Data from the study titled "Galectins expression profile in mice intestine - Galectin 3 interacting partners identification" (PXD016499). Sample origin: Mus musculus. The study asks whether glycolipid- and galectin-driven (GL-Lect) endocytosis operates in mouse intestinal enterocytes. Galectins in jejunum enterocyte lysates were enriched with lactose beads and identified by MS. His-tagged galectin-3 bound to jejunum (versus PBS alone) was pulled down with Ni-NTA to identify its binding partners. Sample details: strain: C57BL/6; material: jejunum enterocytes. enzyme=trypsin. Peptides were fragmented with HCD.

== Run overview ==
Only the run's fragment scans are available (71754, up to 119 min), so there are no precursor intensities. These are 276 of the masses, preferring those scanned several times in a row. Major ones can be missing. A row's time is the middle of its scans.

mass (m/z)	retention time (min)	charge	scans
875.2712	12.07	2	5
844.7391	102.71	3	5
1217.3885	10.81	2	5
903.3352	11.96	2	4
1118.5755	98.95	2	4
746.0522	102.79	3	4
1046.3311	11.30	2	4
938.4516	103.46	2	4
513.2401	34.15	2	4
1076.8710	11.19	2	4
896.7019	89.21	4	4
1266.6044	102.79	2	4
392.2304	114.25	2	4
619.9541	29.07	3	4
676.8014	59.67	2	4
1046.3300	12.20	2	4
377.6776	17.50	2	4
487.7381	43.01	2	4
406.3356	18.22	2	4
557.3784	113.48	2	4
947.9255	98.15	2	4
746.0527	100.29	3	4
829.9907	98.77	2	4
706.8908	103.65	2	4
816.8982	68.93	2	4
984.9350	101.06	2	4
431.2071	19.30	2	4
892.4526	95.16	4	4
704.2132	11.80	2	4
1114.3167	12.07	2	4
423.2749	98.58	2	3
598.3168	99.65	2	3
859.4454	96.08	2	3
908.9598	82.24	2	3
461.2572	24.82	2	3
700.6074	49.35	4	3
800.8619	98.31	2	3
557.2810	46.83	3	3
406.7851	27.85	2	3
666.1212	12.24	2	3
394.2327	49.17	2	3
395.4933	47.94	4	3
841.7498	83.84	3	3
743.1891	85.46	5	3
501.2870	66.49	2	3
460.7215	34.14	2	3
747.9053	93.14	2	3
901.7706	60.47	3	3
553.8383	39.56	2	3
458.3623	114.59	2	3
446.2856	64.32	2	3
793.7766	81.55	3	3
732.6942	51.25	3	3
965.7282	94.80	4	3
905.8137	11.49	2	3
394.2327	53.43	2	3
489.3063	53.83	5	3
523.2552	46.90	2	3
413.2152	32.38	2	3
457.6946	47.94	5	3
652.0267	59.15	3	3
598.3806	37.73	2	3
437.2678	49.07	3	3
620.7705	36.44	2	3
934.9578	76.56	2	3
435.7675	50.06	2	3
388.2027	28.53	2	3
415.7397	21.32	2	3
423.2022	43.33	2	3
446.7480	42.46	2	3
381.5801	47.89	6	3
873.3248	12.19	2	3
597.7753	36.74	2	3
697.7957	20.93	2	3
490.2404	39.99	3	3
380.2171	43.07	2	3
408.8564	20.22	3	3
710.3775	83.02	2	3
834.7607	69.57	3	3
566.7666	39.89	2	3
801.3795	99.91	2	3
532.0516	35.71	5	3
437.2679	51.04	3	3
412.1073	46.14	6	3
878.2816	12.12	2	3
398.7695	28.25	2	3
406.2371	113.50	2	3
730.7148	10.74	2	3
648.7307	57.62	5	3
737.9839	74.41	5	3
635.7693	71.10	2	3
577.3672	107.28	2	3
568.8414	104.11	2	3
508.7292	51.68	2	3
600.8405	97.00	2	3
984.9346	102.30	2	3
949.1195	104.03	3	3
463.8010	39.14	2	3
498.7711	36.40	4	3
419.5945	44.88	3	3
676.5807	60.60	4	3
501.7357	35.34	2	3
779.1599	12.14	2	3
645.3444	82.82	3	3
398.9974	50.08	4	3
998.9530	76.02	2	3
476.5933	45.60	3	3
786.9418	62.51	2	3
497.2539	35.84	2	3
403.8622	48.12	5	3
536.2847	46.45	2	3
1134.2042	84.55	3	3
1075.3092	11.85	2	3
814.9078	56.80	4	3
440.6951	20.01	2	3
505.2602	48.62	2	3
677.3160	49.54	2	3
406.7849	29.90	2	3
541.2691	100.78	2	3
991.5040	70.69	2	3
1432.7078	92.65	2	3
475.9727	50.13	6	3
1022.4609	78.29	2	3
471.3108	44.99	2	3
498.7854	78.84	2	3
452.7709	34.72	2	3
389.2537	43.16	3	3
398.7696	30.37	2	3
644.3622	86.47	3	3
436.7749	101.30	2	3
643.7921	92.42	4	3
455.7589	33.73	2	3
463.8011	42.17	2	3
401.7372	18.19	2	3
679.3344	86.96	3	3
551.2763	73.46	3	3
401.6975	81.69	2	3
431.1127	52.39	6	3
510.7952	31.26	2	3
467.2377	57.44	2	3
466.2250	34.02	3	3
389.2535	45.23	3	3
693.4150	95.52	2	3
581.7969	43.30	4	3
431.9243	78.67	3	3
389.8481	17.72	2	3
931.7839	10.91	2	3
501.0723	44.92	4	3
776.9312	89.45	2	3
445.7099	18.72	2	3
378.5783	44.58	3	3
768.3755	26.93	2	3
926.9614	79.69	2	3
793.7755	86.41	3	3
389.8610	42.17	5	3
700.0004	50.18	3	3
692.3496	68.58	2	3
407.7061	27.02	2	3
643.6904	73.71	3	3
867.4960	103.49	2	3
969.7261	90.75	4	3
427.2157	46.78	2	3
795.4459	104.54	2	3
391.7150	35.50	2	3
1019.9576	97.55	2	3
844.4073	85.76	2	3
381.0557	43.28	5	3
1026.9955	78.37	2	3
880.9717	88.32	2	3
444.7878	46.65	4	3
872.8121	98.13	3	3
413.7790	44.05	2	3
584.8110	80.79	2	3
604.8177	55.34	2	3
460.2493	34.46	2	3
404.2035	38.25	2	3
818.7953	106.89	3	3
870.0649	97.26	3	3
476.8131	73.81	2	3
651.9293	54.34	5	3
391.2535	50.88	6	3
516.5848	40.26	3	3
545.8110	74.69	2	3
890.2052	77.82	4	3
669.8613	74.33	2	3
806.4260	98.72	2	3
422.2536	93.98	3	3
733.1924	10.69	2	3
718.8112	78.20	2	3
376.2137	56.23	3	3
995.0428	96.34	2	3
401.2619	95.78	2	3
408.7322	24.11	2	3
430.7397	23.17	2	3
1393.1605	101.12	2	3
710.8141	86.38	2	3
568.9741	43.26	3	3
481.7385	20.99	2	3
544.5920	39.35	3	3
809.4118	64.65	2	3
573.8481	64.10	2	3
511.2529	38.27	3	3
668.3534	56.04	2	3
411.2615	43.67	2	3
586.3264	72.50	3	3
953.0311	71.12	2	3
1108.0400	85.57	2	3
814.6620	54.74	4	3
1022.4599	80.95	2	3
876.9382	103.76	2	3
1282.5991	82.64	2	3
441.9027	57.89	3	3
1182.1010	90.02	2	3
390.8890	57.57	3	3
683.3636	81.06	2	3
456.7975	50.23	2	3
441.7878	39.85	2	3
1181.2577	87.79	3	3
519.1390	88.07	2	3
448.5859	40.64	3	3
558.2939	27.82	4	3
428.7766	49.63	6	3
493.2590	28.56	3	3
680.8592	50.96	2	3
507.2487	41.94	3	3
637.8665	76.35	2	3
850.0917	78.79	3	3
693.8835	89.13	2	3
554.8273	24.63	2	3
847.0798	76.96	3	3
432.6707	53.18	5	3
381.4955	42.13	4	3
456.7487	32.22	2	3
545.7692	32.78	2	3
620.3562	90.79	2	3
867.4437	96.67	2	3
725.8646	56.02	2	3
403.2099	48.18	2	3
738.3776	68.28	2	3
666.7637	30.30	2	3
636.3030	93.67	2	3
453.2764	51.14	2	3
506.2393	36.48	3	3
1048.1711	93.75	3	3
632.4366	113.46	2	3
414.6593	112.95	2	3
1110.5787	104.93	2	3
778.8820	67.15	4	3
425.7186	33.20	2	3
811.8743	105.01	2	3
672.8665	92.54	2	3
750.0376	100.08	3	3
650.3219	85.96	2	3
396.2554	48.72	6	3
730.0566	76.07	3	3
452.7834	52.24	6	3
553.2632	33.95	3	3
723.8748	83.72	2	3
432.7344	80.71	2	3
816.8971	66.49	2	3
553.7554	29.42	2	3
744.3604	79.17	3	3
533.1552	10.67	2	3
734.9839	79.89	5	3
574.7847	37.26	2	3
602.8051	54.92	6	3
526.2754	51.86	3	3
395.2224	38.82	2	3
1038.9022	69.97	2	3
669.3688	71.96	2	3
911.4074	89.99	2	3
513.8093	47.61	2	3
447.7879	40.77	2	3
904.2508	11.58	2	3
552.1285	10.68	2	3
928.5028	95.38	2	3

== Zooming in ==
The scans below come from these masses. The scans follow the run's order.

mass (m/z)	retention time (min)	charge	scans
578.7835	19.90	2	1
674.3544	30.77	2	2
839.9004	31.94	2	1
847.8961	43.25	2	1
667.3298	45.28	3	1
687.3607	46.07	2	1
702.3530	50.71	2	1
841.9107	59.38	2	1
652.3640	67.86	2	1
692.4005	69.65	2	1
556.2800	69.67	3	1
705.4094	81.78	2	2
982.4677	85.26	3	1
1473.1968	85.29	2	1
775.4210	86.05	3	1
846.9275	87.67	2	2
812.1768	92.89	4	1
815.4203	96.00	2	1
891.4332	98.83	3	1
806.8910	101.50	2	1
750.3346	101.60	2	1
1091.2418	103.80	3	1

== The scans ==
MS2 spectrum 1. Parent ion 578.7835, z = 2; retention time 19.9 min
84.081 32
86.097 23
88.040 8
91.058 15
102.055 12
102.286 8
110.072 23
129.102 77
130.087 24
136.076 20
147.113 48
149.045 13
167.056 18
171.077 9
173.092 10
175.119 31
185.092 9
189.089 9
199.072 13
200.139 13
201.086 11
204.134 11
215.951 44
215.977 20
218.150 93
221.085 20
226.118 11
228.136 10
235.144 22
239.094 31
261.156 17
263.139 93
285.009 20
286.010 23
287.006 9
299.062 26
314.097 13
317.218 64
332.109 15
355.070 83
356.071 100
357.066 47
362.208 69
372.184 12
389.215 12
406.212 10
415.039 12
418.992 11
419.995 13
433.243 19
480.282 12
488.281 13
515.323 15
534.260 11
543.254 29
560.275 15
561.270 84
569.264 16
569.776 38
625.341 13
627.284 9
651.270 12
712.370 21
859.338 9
Peak assignments: y1 = 147.113, y2 = 261.156, y3 = 389.215, y4 = 488.281, y5 = 625.341, y6 = 712.370, b3 = 332.109, y1-H2O = 129.102, y1-NH3 = 130.087, y3-NH3 = 372.184, b2-H2O = 199.072, b3-H2O = 314.097, b6-H2O = 651.270, a1 = 102.055, a2 = 189.089, precursor-H2O(2+) = 569.776, imm. K-NH3 = 84.081, imm. L/I = 86.097, imm. D = 88.040, imm. H = 110.072
Rank 1: ESDLSHVQNK, 99%

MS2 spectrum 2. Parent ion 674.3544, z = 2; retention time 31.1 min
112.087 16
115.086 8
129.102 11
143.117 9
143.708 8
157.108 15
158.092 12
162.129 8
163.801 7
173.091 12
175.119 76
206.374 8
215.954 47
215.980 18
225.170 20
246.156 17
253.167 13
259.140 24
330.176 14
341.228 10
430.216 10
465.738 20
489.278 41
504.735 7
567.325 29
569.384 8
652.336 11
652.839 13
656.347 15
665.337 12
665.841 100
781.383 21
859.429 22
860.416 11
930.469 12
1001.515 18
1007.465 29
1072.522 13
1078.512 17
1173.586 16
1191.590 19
Peak assignments: y1 = 175.119, y5 = 489.278, y7 = 781.383, y9 = 1007.465, y10 = 1078.512, y11 = 1191.590, b3 = 341.228, b5 = 567.325, b7 = 859.429, b7(2+) = 430.216, b8 = 930.469, b8(2+) = 465.738, b9 = 1001.515, b11 = 1173.586, y1-H2O = 157.108, y1-NH3 = 158.092, y2-NH3 = 259.140, y3-NH3 = 330.176, b2-NH3 = 253.167, precursor-H2O(2+) = 665.337, precursor-NH3(2+) = 665.841, internal AT = 173.091, imm. R-NH3 = 112.087
Rank 1: RLAPEYEAAATR, 99%

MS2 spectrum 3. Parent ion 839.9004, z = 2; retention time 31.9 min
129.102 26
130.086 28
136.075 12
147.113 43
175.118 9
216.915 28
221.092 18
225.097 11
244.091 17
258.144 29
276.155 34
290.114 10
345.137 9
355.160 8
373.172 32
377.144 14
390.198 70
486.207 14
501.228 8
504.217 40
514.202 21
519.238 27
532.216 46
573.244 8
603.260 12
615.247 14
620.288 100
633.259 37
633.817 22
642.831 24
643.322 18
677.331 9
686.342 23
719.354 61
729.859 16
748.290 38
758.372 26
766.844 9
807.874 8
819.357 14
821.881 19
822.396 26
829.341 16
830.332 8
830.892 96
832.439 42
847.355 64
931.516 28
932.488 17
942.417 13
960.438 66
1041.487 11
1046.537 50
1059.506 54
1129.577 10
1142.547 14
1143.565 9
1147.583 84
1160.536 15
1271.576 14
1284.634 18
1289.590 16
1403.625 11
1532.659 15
Peak assignments: y1 = 147.113, y2 = 276.155, y3 = 390.198, y4 = 519.238, y5 = 620.288, y6 = 719.354, y7 = 832.439, y8 = 931.516, y9 = 1046.537, y10 = 1147.583, y11 = 1284.634, y11(2+) = 642.831, y12(2+) = 686.342, y13(2+) = 729.859, y14(2+) = 758.372, b2 = 221.092, b5 = 532.216, b6 = 633.259, b7 = 748.290, b8 = 847.355, b9 = 960.438, b10 = 1059.506, b11 = 1160.536, b12 = 1289.590, b13 = 1403.625, b14 = 1532.659, b14(2+) = 766.844, y1-H2O = 129.102, y1-NH3 = 130.086, y2-H2O = 258.144, y3-NH3 = 373.172, y4-H2O = 501.228, y5-NH3 = 603.260, y10-H2O = 1129.577, y11-H2O(2+) = 633.817, y12-H2O(2+) = 677.331, b3-H2O = 290.114, b4-H2O = 377.144, b5-H2O = 514.202, b6-H2O = 615.247, b8-H2O = 829.341, b9-H2O = 942.417, b10-H2O = 1041.487, b11-H2O = 1142.547, b12-H2O = 1271.576, a5 = 504.217, a8 = 819.357, precursor-H2O(2+) = 830.892, internal SH = 225.097, internal EN = 244.091, imm. Y = 136.075
Rank 1: YGSSHTDVIVTENEK, 99%

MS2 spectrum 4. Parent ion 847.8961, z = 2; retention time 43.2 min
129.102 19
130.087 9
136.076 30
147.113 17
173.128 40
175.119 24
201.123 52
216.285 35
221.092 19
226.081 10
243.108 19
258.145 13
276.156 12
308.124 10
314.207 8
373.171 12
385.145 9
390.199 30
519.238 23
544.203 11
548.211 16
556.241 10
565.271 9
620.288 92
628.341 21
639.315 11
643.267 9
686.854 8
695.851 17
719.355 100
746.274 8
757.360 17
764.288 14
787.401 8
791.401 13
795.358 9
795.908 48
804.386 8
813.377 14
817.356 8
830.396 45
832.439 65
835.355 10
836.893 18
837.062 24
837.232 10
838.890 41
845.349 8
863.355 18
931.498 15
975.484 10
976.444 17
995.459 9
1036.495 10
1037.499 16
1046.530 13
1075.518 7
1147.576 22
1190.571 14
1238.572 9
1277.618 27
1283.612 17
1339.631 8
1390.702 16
Relative to scan 3, the neutral mass is about 15.99 Da heavier. The peaks in common include that scan's y3, y4, y5, y6, y7, y8, y9 and y10. Shifted by that mass: that scan's b5 to 548.211, b7 to 764.288, b8 to 863.355, b9 to 976.444, b10 to 1075.518.
Peak assignments: y1 = 147.113, y2 = 276.156, y3 = 390.199, y4 = 519.238, y5 = 620.288, y6 = 719.355, y7 = 832.439, y8 = 931.498, y9 = 1046.530, y10 = 1147.576, b2 = 221.092, b3 = 308.124, b5 = 548.211, b7 = 764.288, b8 = 863.355, b9 = 976.444, b10 = 1075.518, y1-H2O = 129.102, y1-NH3 = 130.087, y2-H2O = 258.145, y3-NH3 = 373.171, y11-NH3 = 1283.612, y14-H2O(2+) = 757.360, b7-H2O = 746.274, b8-H2O = 845.349, a8 = 835.355, precursor-H2O(2+) = 838.890, internal VT-CO = 173.128, internal VT = 201.123, internal IVT = 314.207, internal GSSH[Oxidation] = 385.145, imm. Y = 136.076
Rank 1: YGSSH[Oxidation]TDVIVTENEK, 75% / anything else, 25%

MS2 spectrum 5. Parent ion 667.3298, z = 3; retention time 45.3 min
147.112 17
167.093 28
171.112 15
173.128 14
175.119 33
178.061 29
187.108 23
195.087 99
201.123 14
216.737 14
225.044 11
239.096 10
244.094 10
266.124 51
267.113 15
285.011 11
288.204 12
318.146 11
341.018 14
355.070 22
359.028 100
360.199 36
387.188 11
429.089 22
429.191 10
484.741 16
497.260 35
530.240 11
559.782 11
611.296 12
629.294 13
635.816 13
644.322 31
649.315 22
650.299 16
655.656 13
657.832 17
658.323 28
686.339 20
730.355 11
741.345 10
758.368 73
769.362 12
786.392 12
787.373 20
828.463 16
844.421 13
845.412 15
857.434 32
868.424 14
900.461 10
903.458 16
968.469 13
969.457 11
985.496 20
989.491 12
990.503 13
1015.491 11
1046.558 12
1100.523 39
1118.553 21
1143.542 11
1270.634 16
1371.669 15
Peak assignments: y1 = 175.119, y3 = 360.199, y4 = 497.260, y5 = 644.322, y6 = 758.368, y7 = 857.434, y8 = 985.496, y9 = 1100.523, y11 = 1270.634, y11(2+) = 635.816, y12 = 1371.669, y12(2+) = 686.339, y14(2+) = 786.392, y16(2+) = 903.458, b2 = 195.087, b3 = 266.124, b4 = 429.191, b5 = 530.240, b6 = 629.294, b7 = 730.355, b8 = 787.373, b9 = 900.461, b10 = 1015.491, b11 = 1143.542, y6-NH3 = 741.345, y8-NH3 = 968.469, y8-NH3(2+) = 484.741, b6-H2O = 611.296, b8-H2O = 769.362, a2 = 167.093, internal GL = 171.112, internal TV-CO = 173.128, internal TV = 201.123, internal DQ = 244.094, internal TGLD = 387.188
Rank 1: GHAYTVTGLDQVNFHGQR, 99%

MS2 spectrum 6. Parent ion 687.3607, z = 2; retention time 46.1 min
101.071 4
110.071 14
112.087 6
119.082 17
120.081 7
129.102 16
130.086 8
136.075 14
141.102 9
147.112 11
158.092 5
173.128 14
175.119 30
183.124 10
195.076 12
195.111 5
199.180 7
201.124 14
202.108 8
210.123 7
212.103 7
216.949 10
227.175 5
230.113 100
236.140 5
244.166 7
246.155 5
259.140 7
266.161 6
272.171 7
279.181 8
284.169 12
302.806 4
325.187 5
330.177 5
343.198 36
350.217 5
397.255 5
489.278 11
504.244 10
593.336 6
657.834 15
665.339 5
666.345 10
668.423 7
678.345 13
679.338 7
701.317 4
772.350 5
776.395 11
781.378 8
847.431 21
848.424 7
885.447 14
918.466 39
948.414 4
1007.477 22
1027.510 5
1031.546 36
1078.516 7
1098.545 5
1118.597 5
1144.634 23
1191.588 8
Relative to scan 2, this peptide measures about 26.01 Da heavier. The peaks in common include that scan's y1, y5, y7, y9, y10 and y11. Shifted by that mass: that scan's b5 to 593.336, b7 to 885.447, b9 to 1027.510.
Peak assignments: y1 = 175.119, y5 = 489.278, y7 = 781.378, y9 = 1007.477, y9(2+) = 504.244, y10 = 1078.516, y11 = 1191.588, b1 = 183.124, b5 = 593.336, b7 = 885.447, b9 = 1027.510, b10 = 1098.545, y1-NH3 = 158.092, y2-NH3 = 259.140, y3-NH3 = 330.177, b2-NH3 = 279.181, b3-NH3 = 350.217, precursor-H2O(2+) = 678.345, imm. R-NH3 = 112.087, imm. Y = 136.075
Rank 1: [Delta:H(2)C(2)]-RLAPEYEAAATR, 85% / anything else, 15%

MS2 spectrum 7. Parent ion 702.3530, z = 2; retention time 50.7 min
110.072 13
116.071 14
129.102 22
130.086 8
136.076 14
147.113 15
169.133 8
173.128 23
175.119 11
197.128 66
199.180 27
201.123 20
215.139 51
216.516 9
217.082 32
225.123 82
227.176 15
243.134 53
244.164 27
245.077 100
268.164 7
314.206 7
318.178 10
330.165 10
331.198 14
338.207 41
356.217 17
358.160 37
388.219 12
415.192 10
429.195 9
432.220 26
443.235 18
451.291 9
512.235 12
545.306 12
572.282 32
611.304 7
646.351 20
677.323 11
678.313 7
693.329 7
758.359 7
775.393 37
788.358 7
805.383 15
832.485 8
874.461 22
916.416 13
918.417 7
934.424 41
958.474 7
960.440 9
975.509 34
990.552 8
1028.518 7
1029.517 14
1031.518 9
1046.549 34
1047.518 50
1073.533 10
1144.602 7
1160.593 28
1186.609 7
Peak assignments: y1 = 147.113, y3 = 318.178, y4 = 432.220, y5 = 545.306, y6 = 646.351, y7 = 775.393, y8 = 874.461, y9 = 975.509, y10 = 1046.549, b2 = 245.077, b3 = 358.160, b4 = 429.195, b7 = 758.359, y1-H2O = 129.102, y1-NH3 = 130.086, y4-NH3 = 415.192, y9-NH3 = 958.474, y10-NH3 = 1029.517, b5-H2O = 512.235, b6-H2O = 611.304, a2 = 217.082, a3 = 330.165
Rank 1: DEIATVETINNGK, 99%

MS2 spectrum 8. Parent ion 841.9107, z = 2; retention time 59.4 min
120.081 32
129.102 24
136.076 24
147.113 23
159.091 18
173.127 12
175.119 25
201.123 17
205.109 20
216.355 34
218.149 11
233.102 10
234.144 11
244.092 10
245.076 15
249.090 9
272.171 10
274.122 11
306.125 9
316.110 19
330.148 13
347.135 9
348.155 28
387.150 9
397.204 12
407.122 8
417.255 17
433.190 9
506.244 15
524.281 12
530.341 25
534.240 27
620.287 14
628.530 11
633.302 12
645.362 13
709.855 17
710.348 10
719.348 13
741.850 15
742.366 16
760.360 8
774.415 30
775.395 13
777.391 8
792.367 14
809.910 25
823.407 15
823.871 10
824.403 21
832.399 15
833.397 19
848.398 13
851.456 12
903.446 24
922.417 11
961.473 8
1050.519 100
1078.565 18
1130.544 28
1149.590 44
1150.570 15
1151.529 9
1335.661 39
Peak assignments: y1 = 147.113, y4 = 417.255, y5 = 530.341, y6 = 645.362, y7 = 774.415, y8 = 903.446, y9 = 1050.519, y10 = 1149.590, y11 = 1335.661, y12(2+) = 741.850, y13(2+) = 792.367, b2 = 201.123, b3 = 348.155, b4 = 534.240, b5 = 633.302, y1-H2O = 129.102, y12-CH4SO(2+) = 709.855, b3-H2O = 330.148, b13-NH3(2+) = 760.360, a2 = 173.127, a4 = 506.244, precursor-CH4SO(2+) = 809.910, precursor-NH3(2+) = 833.397, internal ED = 245.076, internal TM[Oxidation] = 249.090, internal M[Oxidation]WV = 433.190, imm. F = 120.081, imm. W = 159.091
Rank 1: VTM[Oxidation]WVFEEDIGGRK, 99%

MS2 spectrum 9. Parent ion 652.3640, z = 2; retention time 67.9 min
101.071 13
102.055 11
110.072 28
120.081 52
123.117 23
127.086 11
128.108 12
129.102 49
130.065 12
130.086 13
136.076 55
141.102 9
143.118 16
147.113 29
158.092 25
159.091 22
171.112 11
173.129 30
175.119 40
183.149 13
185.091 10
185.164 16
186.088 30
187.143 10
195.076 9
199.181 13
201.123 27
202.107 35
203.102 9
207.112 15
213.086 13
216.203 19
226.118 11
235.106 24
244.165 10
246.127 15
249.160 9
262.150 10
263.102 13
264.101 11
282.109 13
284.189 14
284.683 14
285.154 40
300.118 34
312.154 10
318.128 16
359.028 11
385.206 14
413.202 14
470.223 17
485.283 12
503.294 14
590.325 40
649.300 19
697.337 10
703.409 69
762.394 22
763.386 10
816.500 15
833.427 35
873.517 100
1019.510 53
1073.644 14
Peak assignments: y1 = 175.119, y2 = 262.150, y5 = 503.294, y6 = 590.325, y7 = 703.409, y8 = 816.500, y9 = 873.517, b3 = 318.128, y1-NH3 = 158.092, y5-H2O = 485.283, b2-H2O = 213.086, b3-H2O = 300.118, b4-H2O = 413.202, b5-H2O = 470.223, a1 = 102.055, a2 = 203.102
Rank 1: ETSIGILSAAVSR, 99%

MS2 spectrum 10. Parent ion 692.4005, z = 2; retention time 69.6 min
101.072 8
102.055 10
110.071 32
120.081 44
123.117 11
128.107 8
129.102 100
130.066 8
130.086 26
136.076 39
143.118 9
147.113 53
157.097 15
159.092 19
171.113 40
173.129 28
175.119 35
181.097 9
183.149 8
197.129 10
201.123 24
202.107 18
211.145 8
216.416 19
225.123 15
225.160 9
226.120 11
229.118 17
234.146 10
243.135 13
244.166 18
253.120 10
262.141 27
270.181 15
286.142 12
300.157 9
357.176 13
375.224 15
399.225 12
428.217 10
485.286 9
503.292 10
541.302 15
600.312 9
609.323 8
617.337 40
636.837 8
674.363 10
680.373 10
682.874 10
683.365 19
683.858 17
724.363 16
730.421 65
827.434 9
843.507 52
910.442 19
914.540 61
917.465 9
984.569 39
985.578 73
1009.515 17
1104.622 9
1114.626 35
Peak assignments: y1 = 175.119, y4 = 503.292, y5 = 617.337, y6 = 730.421, y7 = 843.507, y8 = 914.540, y9 = 985.578, y10 = 1114.626, b2 = 171.113, b3 = 270.181, b4 = 399.225, b6 = 541.302, y4-H2O = 485.286, y5-NH3 = 600.312, a2 = 143.118, internal GVE = 286.142, internal VEA = 300.157, internal GVEA = 357.176, imm. E = 102.055
Rank 1: LGVEAALINTNLR, 99%
Probably mixed in: SLNNKFASFIDK, 2+, precursor 692.37. Ions: y1 = 147.113, b2 = 201.123, y2 = 262.141, y3 = 375.224, y5 = 609.323, y7 = 827.434, b9 = 1009.515

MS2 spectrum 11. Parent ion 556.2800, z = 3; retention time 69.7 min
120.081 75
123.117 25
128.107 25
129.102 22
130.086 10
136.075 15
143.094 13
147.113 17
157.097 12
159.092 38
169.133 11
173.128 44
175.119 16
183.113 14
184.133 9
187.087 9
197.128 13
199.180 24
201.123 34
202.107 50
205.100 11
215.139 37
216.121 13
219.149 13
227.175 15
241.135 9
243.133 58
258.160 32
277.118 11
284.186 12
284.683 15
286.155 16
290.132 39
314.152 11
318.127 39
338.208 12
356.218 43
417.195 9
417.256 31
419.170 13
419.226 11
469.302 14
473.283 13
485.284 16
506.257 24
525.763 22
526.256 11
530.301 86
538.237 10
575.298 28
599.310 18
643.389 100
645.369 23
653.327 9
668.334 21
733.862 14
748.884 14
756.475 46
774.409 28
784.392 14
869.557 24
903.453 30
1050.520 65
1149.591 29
Compared with scan 8, the neutral mass is about 15.99 Da lighter. Recurring here: scan 8's b2, y1, y4, y6, y7, y8, y9 and y10. Moved by the same mass, divided by the ion's charge: that scan's y12(2+) to 733.862.
Peak assignments: y1 = 147.113, y4 = 417.256, y6 = 645.369, y7 = 774.409, y8 = 903.453, y9 = 1050.520, y9(2+) = 525.763, y10 = 1149.591, y10(2+) = 575.298, y11(2+) = 668.334, y12(2+) = 733.862, b2 = 201.123, y1-H2O = 129.102, y1-NH3 = 130.086, b2-H2O = 183.113, b3-H2O = 314.152, a2 = 173.128, internal MWV = 417.195, imm. F = 120.081, imm. W = 159.092
Rank 1: VTMWVFEEDIGGRK, 99%

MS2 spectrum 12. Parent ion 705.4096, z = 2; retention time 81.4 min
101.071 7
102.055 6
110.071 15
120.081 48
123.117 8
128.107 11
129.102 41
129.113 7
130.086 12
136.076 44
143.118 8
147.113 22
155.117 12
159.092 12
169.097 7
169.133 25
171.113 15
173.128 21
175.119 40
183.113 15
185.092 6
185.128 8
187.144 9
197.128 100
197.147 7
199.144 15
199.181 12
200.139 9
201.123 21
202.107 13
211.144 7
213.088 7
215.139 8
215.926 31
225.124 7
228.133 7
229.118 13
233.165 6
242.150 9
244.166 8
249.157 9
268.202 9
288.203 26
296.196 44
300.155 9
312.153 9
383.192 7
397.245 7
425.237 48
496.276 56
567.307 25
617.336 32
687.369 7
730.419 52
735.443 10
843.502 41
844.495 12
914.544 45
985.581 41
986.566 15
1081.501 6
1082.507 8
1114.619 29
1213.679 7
Compared with scan 10, this peptide measures about 26.02 Da heavier. Recurring here: that scan's y1, y5, y6, y7, y8, y9 and y10. Moved by the same mass: scan 10's b2 to 197.128, b3 to 296.196, b4 to 425.237, b6 to 567.307.
Peak assignments: y1 = 175.119, y2 = 288.203, y5 = 617.336, y6 = 730.419, y7 = 843.502, y8 = 914.544, y9 = 985.581, y10 = 1114.619, y11 = 1213.679, b2 = 197.128, b3 = 296.196, b4 = 425.237, b5 = 496.276, b6 = 567.307, a2 = 169.133, a3 = 268.202, a4 = 397.245, internal AL = 185.128, internal IN-CO = 200.139, internal VE-CO = 201.123, internal IN = 228.133, internal VE = 229.118, internal VEA = 300.155, imm. E = 102.055, imm. R = 129.113
Rank 1: [Delta:H(2)C(2)]-LGVEAALINTNLR, 90%

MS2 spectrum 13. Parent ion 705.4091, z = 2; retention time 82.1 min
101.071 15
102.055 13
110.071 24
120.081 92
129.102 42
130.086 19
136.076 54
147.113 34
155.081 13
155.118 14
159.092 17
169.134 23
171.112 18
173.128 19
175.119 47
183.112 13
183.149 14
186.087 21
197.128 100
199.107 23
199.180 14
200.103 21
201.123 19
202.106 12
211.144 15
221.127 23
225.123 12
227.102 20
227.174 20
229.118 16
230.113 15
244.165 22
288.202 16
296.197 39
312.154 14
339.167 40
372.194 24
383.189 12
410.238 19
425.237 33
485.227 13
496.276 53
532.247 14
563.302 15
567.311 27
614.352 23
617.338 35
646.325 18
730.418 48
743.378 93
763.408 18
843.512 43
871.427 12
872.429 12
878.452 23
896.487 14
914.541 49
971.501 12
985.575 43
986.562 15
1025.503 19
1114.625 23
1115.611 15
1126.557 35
Same precursor as scan 12. Shared peaks include scan 12's y1, y2, y5, y6, y7, y8, y9 and y10.
Peak assignments: y1 = 175.119, y2 = 288.202, y5 = 617.338, y6 = 730.418, y7 = 843.512, y8 = 914.541, y9 = 985.575, y10 = 1114.625, b2 = 197.128, b3 = 296.197, b4 = 425.237, b5 = 496.276, b6 = 567.311, a2 = 169.134, imm. E = 102.055
Rank 1: [Delta:H(2)C(2)]-LGVEAALINTNLR, 90%

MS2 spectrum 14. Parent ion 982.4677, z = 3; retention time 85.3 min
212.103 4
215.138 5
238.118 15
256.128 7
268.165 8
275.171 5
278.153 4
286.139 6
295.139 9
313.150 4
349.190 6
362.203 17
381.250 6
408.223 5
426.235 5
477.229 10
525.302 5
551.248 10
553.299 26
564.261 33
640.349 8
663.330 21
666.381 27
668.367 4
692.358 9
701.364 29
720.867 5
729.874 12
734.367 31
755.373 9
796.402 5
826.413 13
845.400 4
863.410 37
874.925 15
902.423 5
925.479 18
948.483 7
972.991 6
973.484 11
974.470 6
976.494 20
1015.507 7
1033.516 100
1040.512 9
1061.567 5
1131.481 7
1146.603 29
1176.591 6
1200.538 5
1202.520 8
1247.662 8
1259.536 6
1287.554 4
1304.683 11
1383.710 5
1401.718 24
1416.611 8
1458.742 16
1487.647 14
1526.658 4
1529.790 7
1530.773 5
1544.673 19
Peak assignments: y3 = 275.171, y4 = 362.203, y5 = 477.229, y6 = 564.261, y7 = 663.330, y8 = 734.367, y9 = 863.410, y10 = 976.494, y11 = 1033.516, y12 = 1146.603, y15 = 1401.718, y15(2+) = 701.364, y16 = 1458.742, y16(2+) = 729.874, y17 = 1529.790, b3 = 286.139, b6 = 553.299, b7 = 666.381, b8 = 826.413, b9 = 925.479, b10 = 1040.512, b11 = 1200.538, b13 = 1416.611, b14 = 1487.647, b15 = 1544.673, y9-H2O = 845.400, y11-H2O = 1015.507, y15-H2O = 1383.710, y15-H2O(2+) = 692.358, y16-H2O(2+) = 720.867, b15-H2O = 1526.658, a6 = 525.302, internal GPG = 212.103, internal TL = 215.138, internal PGT-H2O = 238.118, internal PGT = 256.128, internal PGI = 268.165, internal GPGT = 313.150, internal PGIL = 381.250, internal PGTLG = 426.235, internal PGILC[Carbamidomethyl]V = 640.349
Rank 1: VGEPGILC[Carbamidomethyl]VDC[Carbamidomethyl]SEAGPGTLGLEAVSDSGAK, 99%

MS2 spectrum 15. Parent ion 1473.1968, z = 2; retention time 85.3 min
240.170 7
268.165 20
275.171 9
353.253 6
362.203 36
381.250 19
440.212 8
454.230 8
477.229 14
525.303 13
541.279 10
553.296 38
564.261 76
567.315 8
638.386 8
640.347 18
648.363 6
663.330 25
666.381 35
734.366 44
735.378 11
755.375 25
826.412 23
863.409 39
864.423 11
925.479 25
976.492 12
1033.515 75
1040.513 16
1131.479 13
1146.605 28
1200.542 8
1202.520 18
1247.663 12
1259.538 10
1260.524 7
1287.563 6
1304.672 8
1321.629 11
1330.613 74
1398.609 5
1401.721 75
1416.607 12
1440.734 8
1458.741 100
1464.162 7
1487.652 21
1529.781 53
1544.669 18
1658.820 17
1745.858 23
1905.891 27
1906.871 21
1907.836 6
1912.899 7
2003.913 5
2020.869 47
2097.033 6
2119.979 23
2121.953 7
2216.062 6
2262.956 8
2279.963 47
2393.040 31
The same neutral mass as scan 14, in a different charge state and at about the same time. Recurring here: scan 14's y8, y9, y10, y11, y12, y15, y16 and y17.
Peak assignments: y3 = 275.171, y4 = 362.203, y5 = 477.229, y6 = 564.261, y7 = 663.330, y8 = 734.366, y9 = 863.409, y10 = 976.492, y11 = 1033.515, y12 = 1146.605, y14 = 1304.672, y15 = 1401.721, y16 = 1458.741, y17 = 1529.781, y18 = 1658.820, y19 = 1745.858, y20 = 1905.891, y22 = 2119.979, b5 = 440.212, b6 = 553.296, b7 = 666.381, b8 = 826.412, b9 = 925.479, b10 = 1040.513, b11 = 1200.542, b12 = 1287.563, b13 = 1416.607, b14 = 1487.652, b15 = 1544.669, y16-H2O = 1440.734, y19-H2O(2+) = 864.423, y27-H2O(2+) = 1321.629, b13-H2O = 1398.609, a6 = 525.303, a7 = 638.386, internal PGI = 268.165, internal PGIL = 381.250, internal PGILC[Carbamidomethyl] = 541.279, internal PGILC[Carbamidomethyl]V = 640.347
Rank 1: VGEPGILC[Carbamidomethyl]VDC[Carbamidomethyl]SEAGPGTLGLEAVSDSGAK, 99%

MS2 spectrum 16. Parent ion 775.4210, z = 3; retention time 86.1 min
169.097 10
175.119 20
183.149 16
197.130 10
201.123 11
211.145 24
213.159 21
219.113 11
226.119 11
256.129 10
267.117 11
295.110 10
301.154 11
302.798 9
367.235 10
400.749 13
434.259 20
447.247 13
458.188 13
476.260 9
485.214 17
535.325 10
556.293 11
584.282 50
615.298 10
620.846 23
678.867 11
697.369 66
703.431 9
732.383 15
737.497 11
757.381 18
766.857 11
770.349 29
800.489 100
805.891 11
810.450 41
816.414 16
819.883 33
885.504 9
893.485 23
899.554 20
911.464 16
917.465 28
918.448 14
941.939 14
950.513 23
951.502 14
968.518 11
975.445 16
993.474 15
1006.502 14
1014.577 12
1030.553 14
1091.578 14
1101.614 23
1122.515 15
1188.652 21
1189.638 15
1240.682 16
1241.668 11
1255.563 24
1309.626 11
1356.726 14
Peak assignments: y4 = 434.259, y7 = 703.431, y8 = 800.489, y8(2+) = 400.749, y9 = 899.554, y10 = 1014.577, y11 = 1101.614, y12 = 1188.652, y14 = 1356.726, y14(2+) = 678.867, b4 = 485.214, b5 = 584.282, b6 = 697.369, b7 = 810.450, b9 = 968.518, y13-H2O = 1241.668, b8-H2O = 893.485, b8-H2O(2+) = 447.247, b9-H2O = 950.513, internal PA = 169.097, internal VP = 197.130, internal VT = 201.123, internal VL = 213.159, internal GPA = 226.119, internal TGP = 256.129, internal VPGL = 367.235, internal PASSD = 458.188
Rank 1: [Acetyl]-HAAYVLLTGPASSDVPGLVSVTK, 85% / anything else, 15%

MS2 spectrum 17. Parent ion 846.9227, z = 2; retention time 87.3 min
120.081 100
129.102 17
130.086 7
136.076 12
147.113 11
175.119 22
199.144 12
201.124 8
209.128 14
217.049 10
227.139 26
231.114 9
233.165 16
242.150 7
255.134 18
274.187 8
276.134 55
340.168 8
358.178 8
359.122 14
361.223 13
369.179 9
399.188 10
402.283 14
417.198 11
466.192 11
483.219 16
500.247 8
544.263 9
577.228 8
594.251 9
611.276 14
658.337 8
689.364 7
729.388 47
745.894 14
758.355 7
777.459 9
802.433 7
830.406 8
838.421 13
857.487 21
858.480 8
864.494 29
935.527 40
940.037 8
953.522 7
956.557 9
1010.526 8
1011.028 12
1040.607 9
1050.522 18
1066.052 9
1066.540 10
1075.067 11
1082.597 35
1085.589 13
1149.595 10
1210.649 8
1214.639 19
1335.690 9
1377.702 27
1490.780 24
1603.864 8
Peak assignments: y1 = 147.113, y9 = 1050.522, y10 = 1149.595, y11 = 1335.690, b2 = 227.139, b3 = 358.178, b4 = 544.263, y1-H2O = 129.102, y1-NH3 = 130.086, b2-H2O = 209.128, b3-H2O = 340.168, a2 = 199.144, precursor-NH3(2+) = 838.421, internal MWV = 417.198, imm. F = 120.081
Rank 1: [Delta:H(2)C(2)]-VTMWVFEEDIGGRK, 30% / anything else, 70%

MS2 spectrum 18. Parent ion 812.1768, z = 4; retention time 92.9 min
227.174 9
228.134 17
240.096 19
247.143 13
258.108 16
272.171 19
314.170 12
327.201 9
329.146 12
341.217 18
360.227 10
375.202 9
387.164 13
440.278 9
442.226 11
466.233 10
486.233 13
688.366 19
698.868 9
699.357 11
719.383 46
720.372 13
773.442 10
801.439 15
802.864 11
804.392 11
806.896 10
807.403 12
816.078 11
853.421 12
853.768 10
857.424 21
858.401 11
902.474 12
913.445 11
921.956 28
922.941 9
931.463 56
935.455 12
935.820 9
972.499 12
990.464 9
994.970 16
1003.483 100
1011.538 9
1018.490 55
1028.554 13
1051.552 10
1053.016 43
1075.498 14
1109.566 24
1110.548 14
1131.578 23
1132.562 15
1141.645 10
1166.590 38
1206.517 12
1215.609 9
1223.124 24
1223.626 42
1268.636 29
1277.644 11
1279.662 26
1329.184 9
Peak assignments: y2 = 272.171, y6 = 719.383, y8 = 931.463, y8(2+) = 466.233, y9 = 1018.490, y10 = 1131.578, y11 = 1268.636, y12(2+) = 698.868, y14(2+) = 806.896, y15(2+) = 857.424, y16(2+) = 921.956, y17(2+) = 1003.483, y18(2+) = 1053.016, y19(2+) = 1109.566, y20(2+) = 1166.590, y21(2+) = 1223.124, y22(2+) = 1279.662, y23(2+) = 1329.184, b3 = 314.170, b4 = 442.226, b6 = 688.366, b7 = 801.439, b10 = 1141.645, y8-H2O = 913.445, y17-NH3(2+) = 994.970, b9-NH3 = 1011.538, internal LL = 227.174, internal LN = 228.134, internal EQ-H2O = 240.096, internal FV = 247.143, internal EQ = 258.108, internal NLV = 327.201, internal AEQ = 329.146, internal LLN = 341.217, internal FVL = 360.227, internal QFV = 375.202, y14(2+) isotope = 807.403, y21(2+) isotope = 1223.626
Rank 1: LAEQFVLLNLVYETTDKHLSPDGQYVPR, 99%

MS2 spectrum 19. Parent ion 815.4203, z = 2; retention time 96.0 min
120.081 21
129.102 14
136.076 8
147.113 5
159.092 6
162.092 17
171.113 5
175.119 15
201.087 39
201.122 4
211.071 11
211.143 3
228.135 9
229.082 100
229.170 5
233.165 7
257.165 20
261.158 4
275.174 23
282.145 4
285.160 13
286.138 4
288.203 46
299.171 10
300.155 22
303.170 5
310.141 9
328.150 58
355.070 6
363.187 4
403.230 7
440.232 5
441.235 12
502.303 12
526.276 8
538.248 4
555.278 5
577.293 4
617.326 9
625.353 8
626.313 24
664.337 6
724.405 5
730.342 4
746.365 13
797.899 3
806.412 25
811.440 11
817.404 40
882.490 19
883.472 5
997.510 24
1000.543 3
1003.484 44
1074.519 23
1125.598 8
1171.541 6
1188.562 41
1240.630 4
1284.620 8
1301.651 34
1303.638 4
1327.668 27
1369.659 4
Peak assignments: y1 = 175.119, y4 = 526.276, y5 = 625.353, y6 = 724.405, y7 = 811.440, y8 = 882.490, y9 = 997.510, y10 = 1125.598, y11 = 1240.630, y12 = 1327.668, y12(2+) = 664.337, b2 = 303.170, b2-H2O = 285.160, b6-H2O = 730.342, a1 = 162.092, a2 = 275.174, precursor-H2O(2+) = 806.412, imm. F = 120.081
Rank 1: [Acetyl]-FISDKDASVVGFFR, 85% / anything else, 15%

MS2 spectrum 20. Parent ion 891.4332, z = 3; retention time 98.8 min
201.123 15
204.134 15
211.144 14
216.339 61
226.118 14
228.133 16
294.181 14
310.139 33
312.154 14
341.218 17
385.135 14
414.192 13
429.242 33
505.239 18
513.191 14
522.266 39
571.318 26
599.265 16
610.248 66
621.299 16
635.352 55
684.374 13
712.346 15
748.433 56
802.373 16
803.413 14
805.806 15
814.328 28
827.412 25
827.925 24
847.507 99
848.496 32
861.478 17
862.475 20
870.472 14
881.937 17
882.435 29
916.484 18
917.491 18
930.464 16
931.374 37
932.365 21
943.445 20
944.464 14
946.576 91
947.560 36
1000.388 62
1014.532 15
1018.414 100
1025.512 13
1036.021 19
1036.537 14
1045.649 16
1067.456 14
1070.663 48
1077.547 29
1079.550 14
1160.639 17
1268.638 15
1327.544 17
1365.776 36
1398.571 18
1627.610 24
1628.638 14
Peak assignments: -
Rank 1: unknown

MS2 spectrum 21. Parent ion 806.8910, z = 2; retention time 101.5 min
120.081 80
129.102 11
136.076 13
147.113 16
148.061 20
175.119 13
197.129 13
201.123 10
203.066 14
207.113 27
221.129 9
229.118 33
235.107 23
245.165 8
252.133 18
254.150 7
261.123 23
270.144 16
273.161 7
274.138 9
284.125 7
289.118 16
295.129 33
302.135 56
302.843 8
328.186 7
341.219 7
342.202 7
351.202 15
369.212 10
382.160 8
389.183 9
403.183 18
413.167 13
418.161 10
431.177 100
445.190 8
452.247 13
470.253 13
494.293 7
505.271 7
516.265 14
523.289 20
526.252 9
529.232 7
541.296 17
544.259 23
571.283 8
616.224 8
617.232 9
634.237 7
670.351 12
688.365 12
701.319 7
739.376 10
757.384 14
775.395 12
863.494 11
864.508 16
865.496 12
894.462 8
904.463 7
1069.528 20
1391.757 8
Peak assignments: y1 = 148.061, y2 = 295.129, y3 = 382.160, y4 = 529.232, y6 = 701.319, y10 = 1069.528, b2 = 203.066, b3 = 302.135, b4 = 431.177, b5 = 544.259, b3-H2O = 284.125, b4-H2O = 413.167, b5-H2O = 526.252, b9-H2O = 894.462, a3 = 274.138, a4 = 403.183, a5 = 516.265, internal TV = 201.123, internal FS-CO = 207.113, internal VE = 229.118, internal FS = 235.107, internal PAT-H2O = 252.133, internal PAT = 270.144, internal VEI = 342.202, internal PATV = 369.212, internal PATVTA = 541.296, imm. F = 120.081
Rank 1: SDVEIPATVTAFSFE, 99%

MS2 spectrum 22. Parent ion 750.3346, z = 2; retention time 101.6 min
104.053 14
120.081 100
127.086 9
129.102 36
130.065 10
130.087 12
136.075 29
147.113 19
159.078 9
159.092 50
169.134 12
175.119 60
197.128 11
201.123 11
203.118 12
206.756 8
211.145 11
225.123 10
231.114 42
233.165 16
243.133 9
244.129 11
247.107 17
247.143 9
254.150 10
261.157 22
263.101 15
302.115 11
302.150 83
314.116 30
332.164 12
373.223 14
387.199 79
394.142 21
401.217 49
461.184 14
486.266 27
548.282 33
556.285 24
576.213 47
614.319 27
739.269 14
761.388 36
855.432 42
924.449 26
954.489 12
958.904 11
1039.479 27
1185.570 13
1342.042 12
Peak assignments: y1 = 175.119, y3 = 387.199, y4 = 486.266, y5 = 614.319, y6 = 761.388, y7 = 924.449, y8 = 1039.479, b3 = 314.116, b4 = 461.184, b5 = 576.213, b6 = 739.269, internal VP-CO = 169.134, internal VP = 197.128, internal FD = 263.101, internal MFD = 394.142, imm. M = 104.053, imm. F = 120.081, imm. Y = 136.075
Rank 1: [Gln->pyro-Glu]-QAMFDYFQVPDR, 99%

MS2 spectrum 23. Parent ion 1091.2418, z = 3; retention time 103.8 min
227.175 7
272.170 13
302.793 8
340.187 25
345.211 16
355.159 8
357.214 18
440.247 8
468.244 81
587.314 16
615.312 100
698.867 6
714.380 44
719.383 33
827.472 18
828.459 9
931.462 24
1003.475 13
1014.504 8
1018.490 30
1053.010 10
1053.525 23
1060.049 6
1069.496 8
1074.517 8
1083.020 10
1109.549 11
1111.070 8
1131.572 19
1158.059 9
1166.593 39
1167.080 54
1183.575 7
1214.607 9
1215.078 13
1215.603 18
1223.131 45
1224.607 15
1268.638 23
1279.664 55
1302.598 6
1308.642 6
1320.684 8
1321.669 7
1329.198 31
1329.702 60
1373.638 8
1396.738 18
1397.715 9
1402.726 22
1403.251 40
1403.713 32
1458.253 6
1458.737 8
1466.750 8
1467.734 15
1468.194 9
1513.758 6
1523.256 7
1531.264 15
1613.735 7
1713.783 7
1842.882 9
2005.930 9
Compared with scan 18, this peptide measures about 26.03 Da heavier. Shared peaks include that scan's y12(2+), y17(2+), y18(2+), y19(2+), y20(2+), y21(2+), y22(2+) and y23(2+). Shifted by that mass: scan 18's b3 to 340.187, b4 to 468.244, b6 to 714.380, b7 to 827.472.
Peak assignments: y2 = 272.170, y6 = 719.383, y8 = 931.462, y9 = 1018.490, y10 = 1131.572, y11 = 1268.638, y12 = 1396.738, y12(2+) = 698.867, y16 = 1842.882, y17 = 2005.930, y17(2+) = 1003.475, y18(2+) = 1053.010, y19(2+) = 1109.549, y20(2+) = 1166.593, y21(2+) = 1223.131, y22(2+) = 1279.664, y23(2+) = 1329.198, y24(2+) = 1402.726, y25(2+) = 1466.750, y26(2+) = 1531.264, b3 = 340.187, b4 = 468.244, b5 = 615.312, b6 = 714.380, b7 = 827.472, y20-NH3(2+) = 1158.059, y21-NH3(2+) = 1214.607, y23-NH3(2+) = 1320.684, y25-NH3(2+) = 1458.253, a4 = 440.247, a5 = 587.314, internal LL = 227.175, y23(2+) isotope = 1329.702
Rank 1: [Delta:H(2)C(2)]-LAEQFVLLNLVYETTDKHLSPDGQYVPR, 90%

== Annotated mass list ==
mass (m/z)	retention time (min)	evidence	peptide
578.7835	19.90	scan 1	ESDLSHVQNK
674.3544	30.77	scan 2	RLAPEYEAAATR
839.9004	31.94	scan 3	YGSSHTDVIVTENEK
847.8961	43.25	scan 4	YGSSH[Oxidation]TDVIVTENEK (uncertain)
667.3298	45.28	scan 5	GHAYTVTGLDQVNFHGQR
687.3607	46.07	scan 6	[Delta:H(2)C(2)]-RLAPEYEAAATR
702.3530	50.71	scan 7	DEIATVETINNGK
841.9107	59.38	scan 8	VTM[Oxidation]WVFEEDIGGRK
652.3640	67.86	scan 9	ETSIGILSAAVSR
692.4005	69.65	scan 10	LGVEAALINTNLR
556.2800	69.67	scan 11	VTMWVFEEDIGGRK
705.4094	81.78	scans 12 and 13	[Delta:H(2)C(2)]-LGVEAALINTNLR
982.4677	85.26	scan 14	VGEPGILC[Carbamidomethyl]VDC[Carbamidomethyl]SEAGPGTLGLEAVSDSGAK
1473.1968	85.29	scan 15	VGEPGILC[Carbamidomethyl]VDC[Carbamidomethyl]SEAGPGTLGLEAVSDSGAK
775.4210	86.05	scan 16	[Acetyl]-HAAYVLLTGPASSDVPGLVSVTK
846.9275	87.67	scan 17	[Delta:H(2)C(2)]-VTMWVFEEDIGGRK (only a guess)
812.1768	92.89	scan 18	LAEQFVLLNLVYETTDKHLSPDGQYVPR
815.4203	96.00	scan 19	[Acetyl]-FISDKDASVVGFFR
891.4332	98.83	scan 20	unknown
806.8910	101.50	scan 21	SDVEIPATVTAFSFE
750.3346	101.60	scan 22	[Gln->pyro-Glu]-QAMFDYFQVPDR
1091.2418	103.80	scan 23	[Delta:H(2)C(2)]-LAEQFVLLNLVYETTDKHLSPDGQYVPR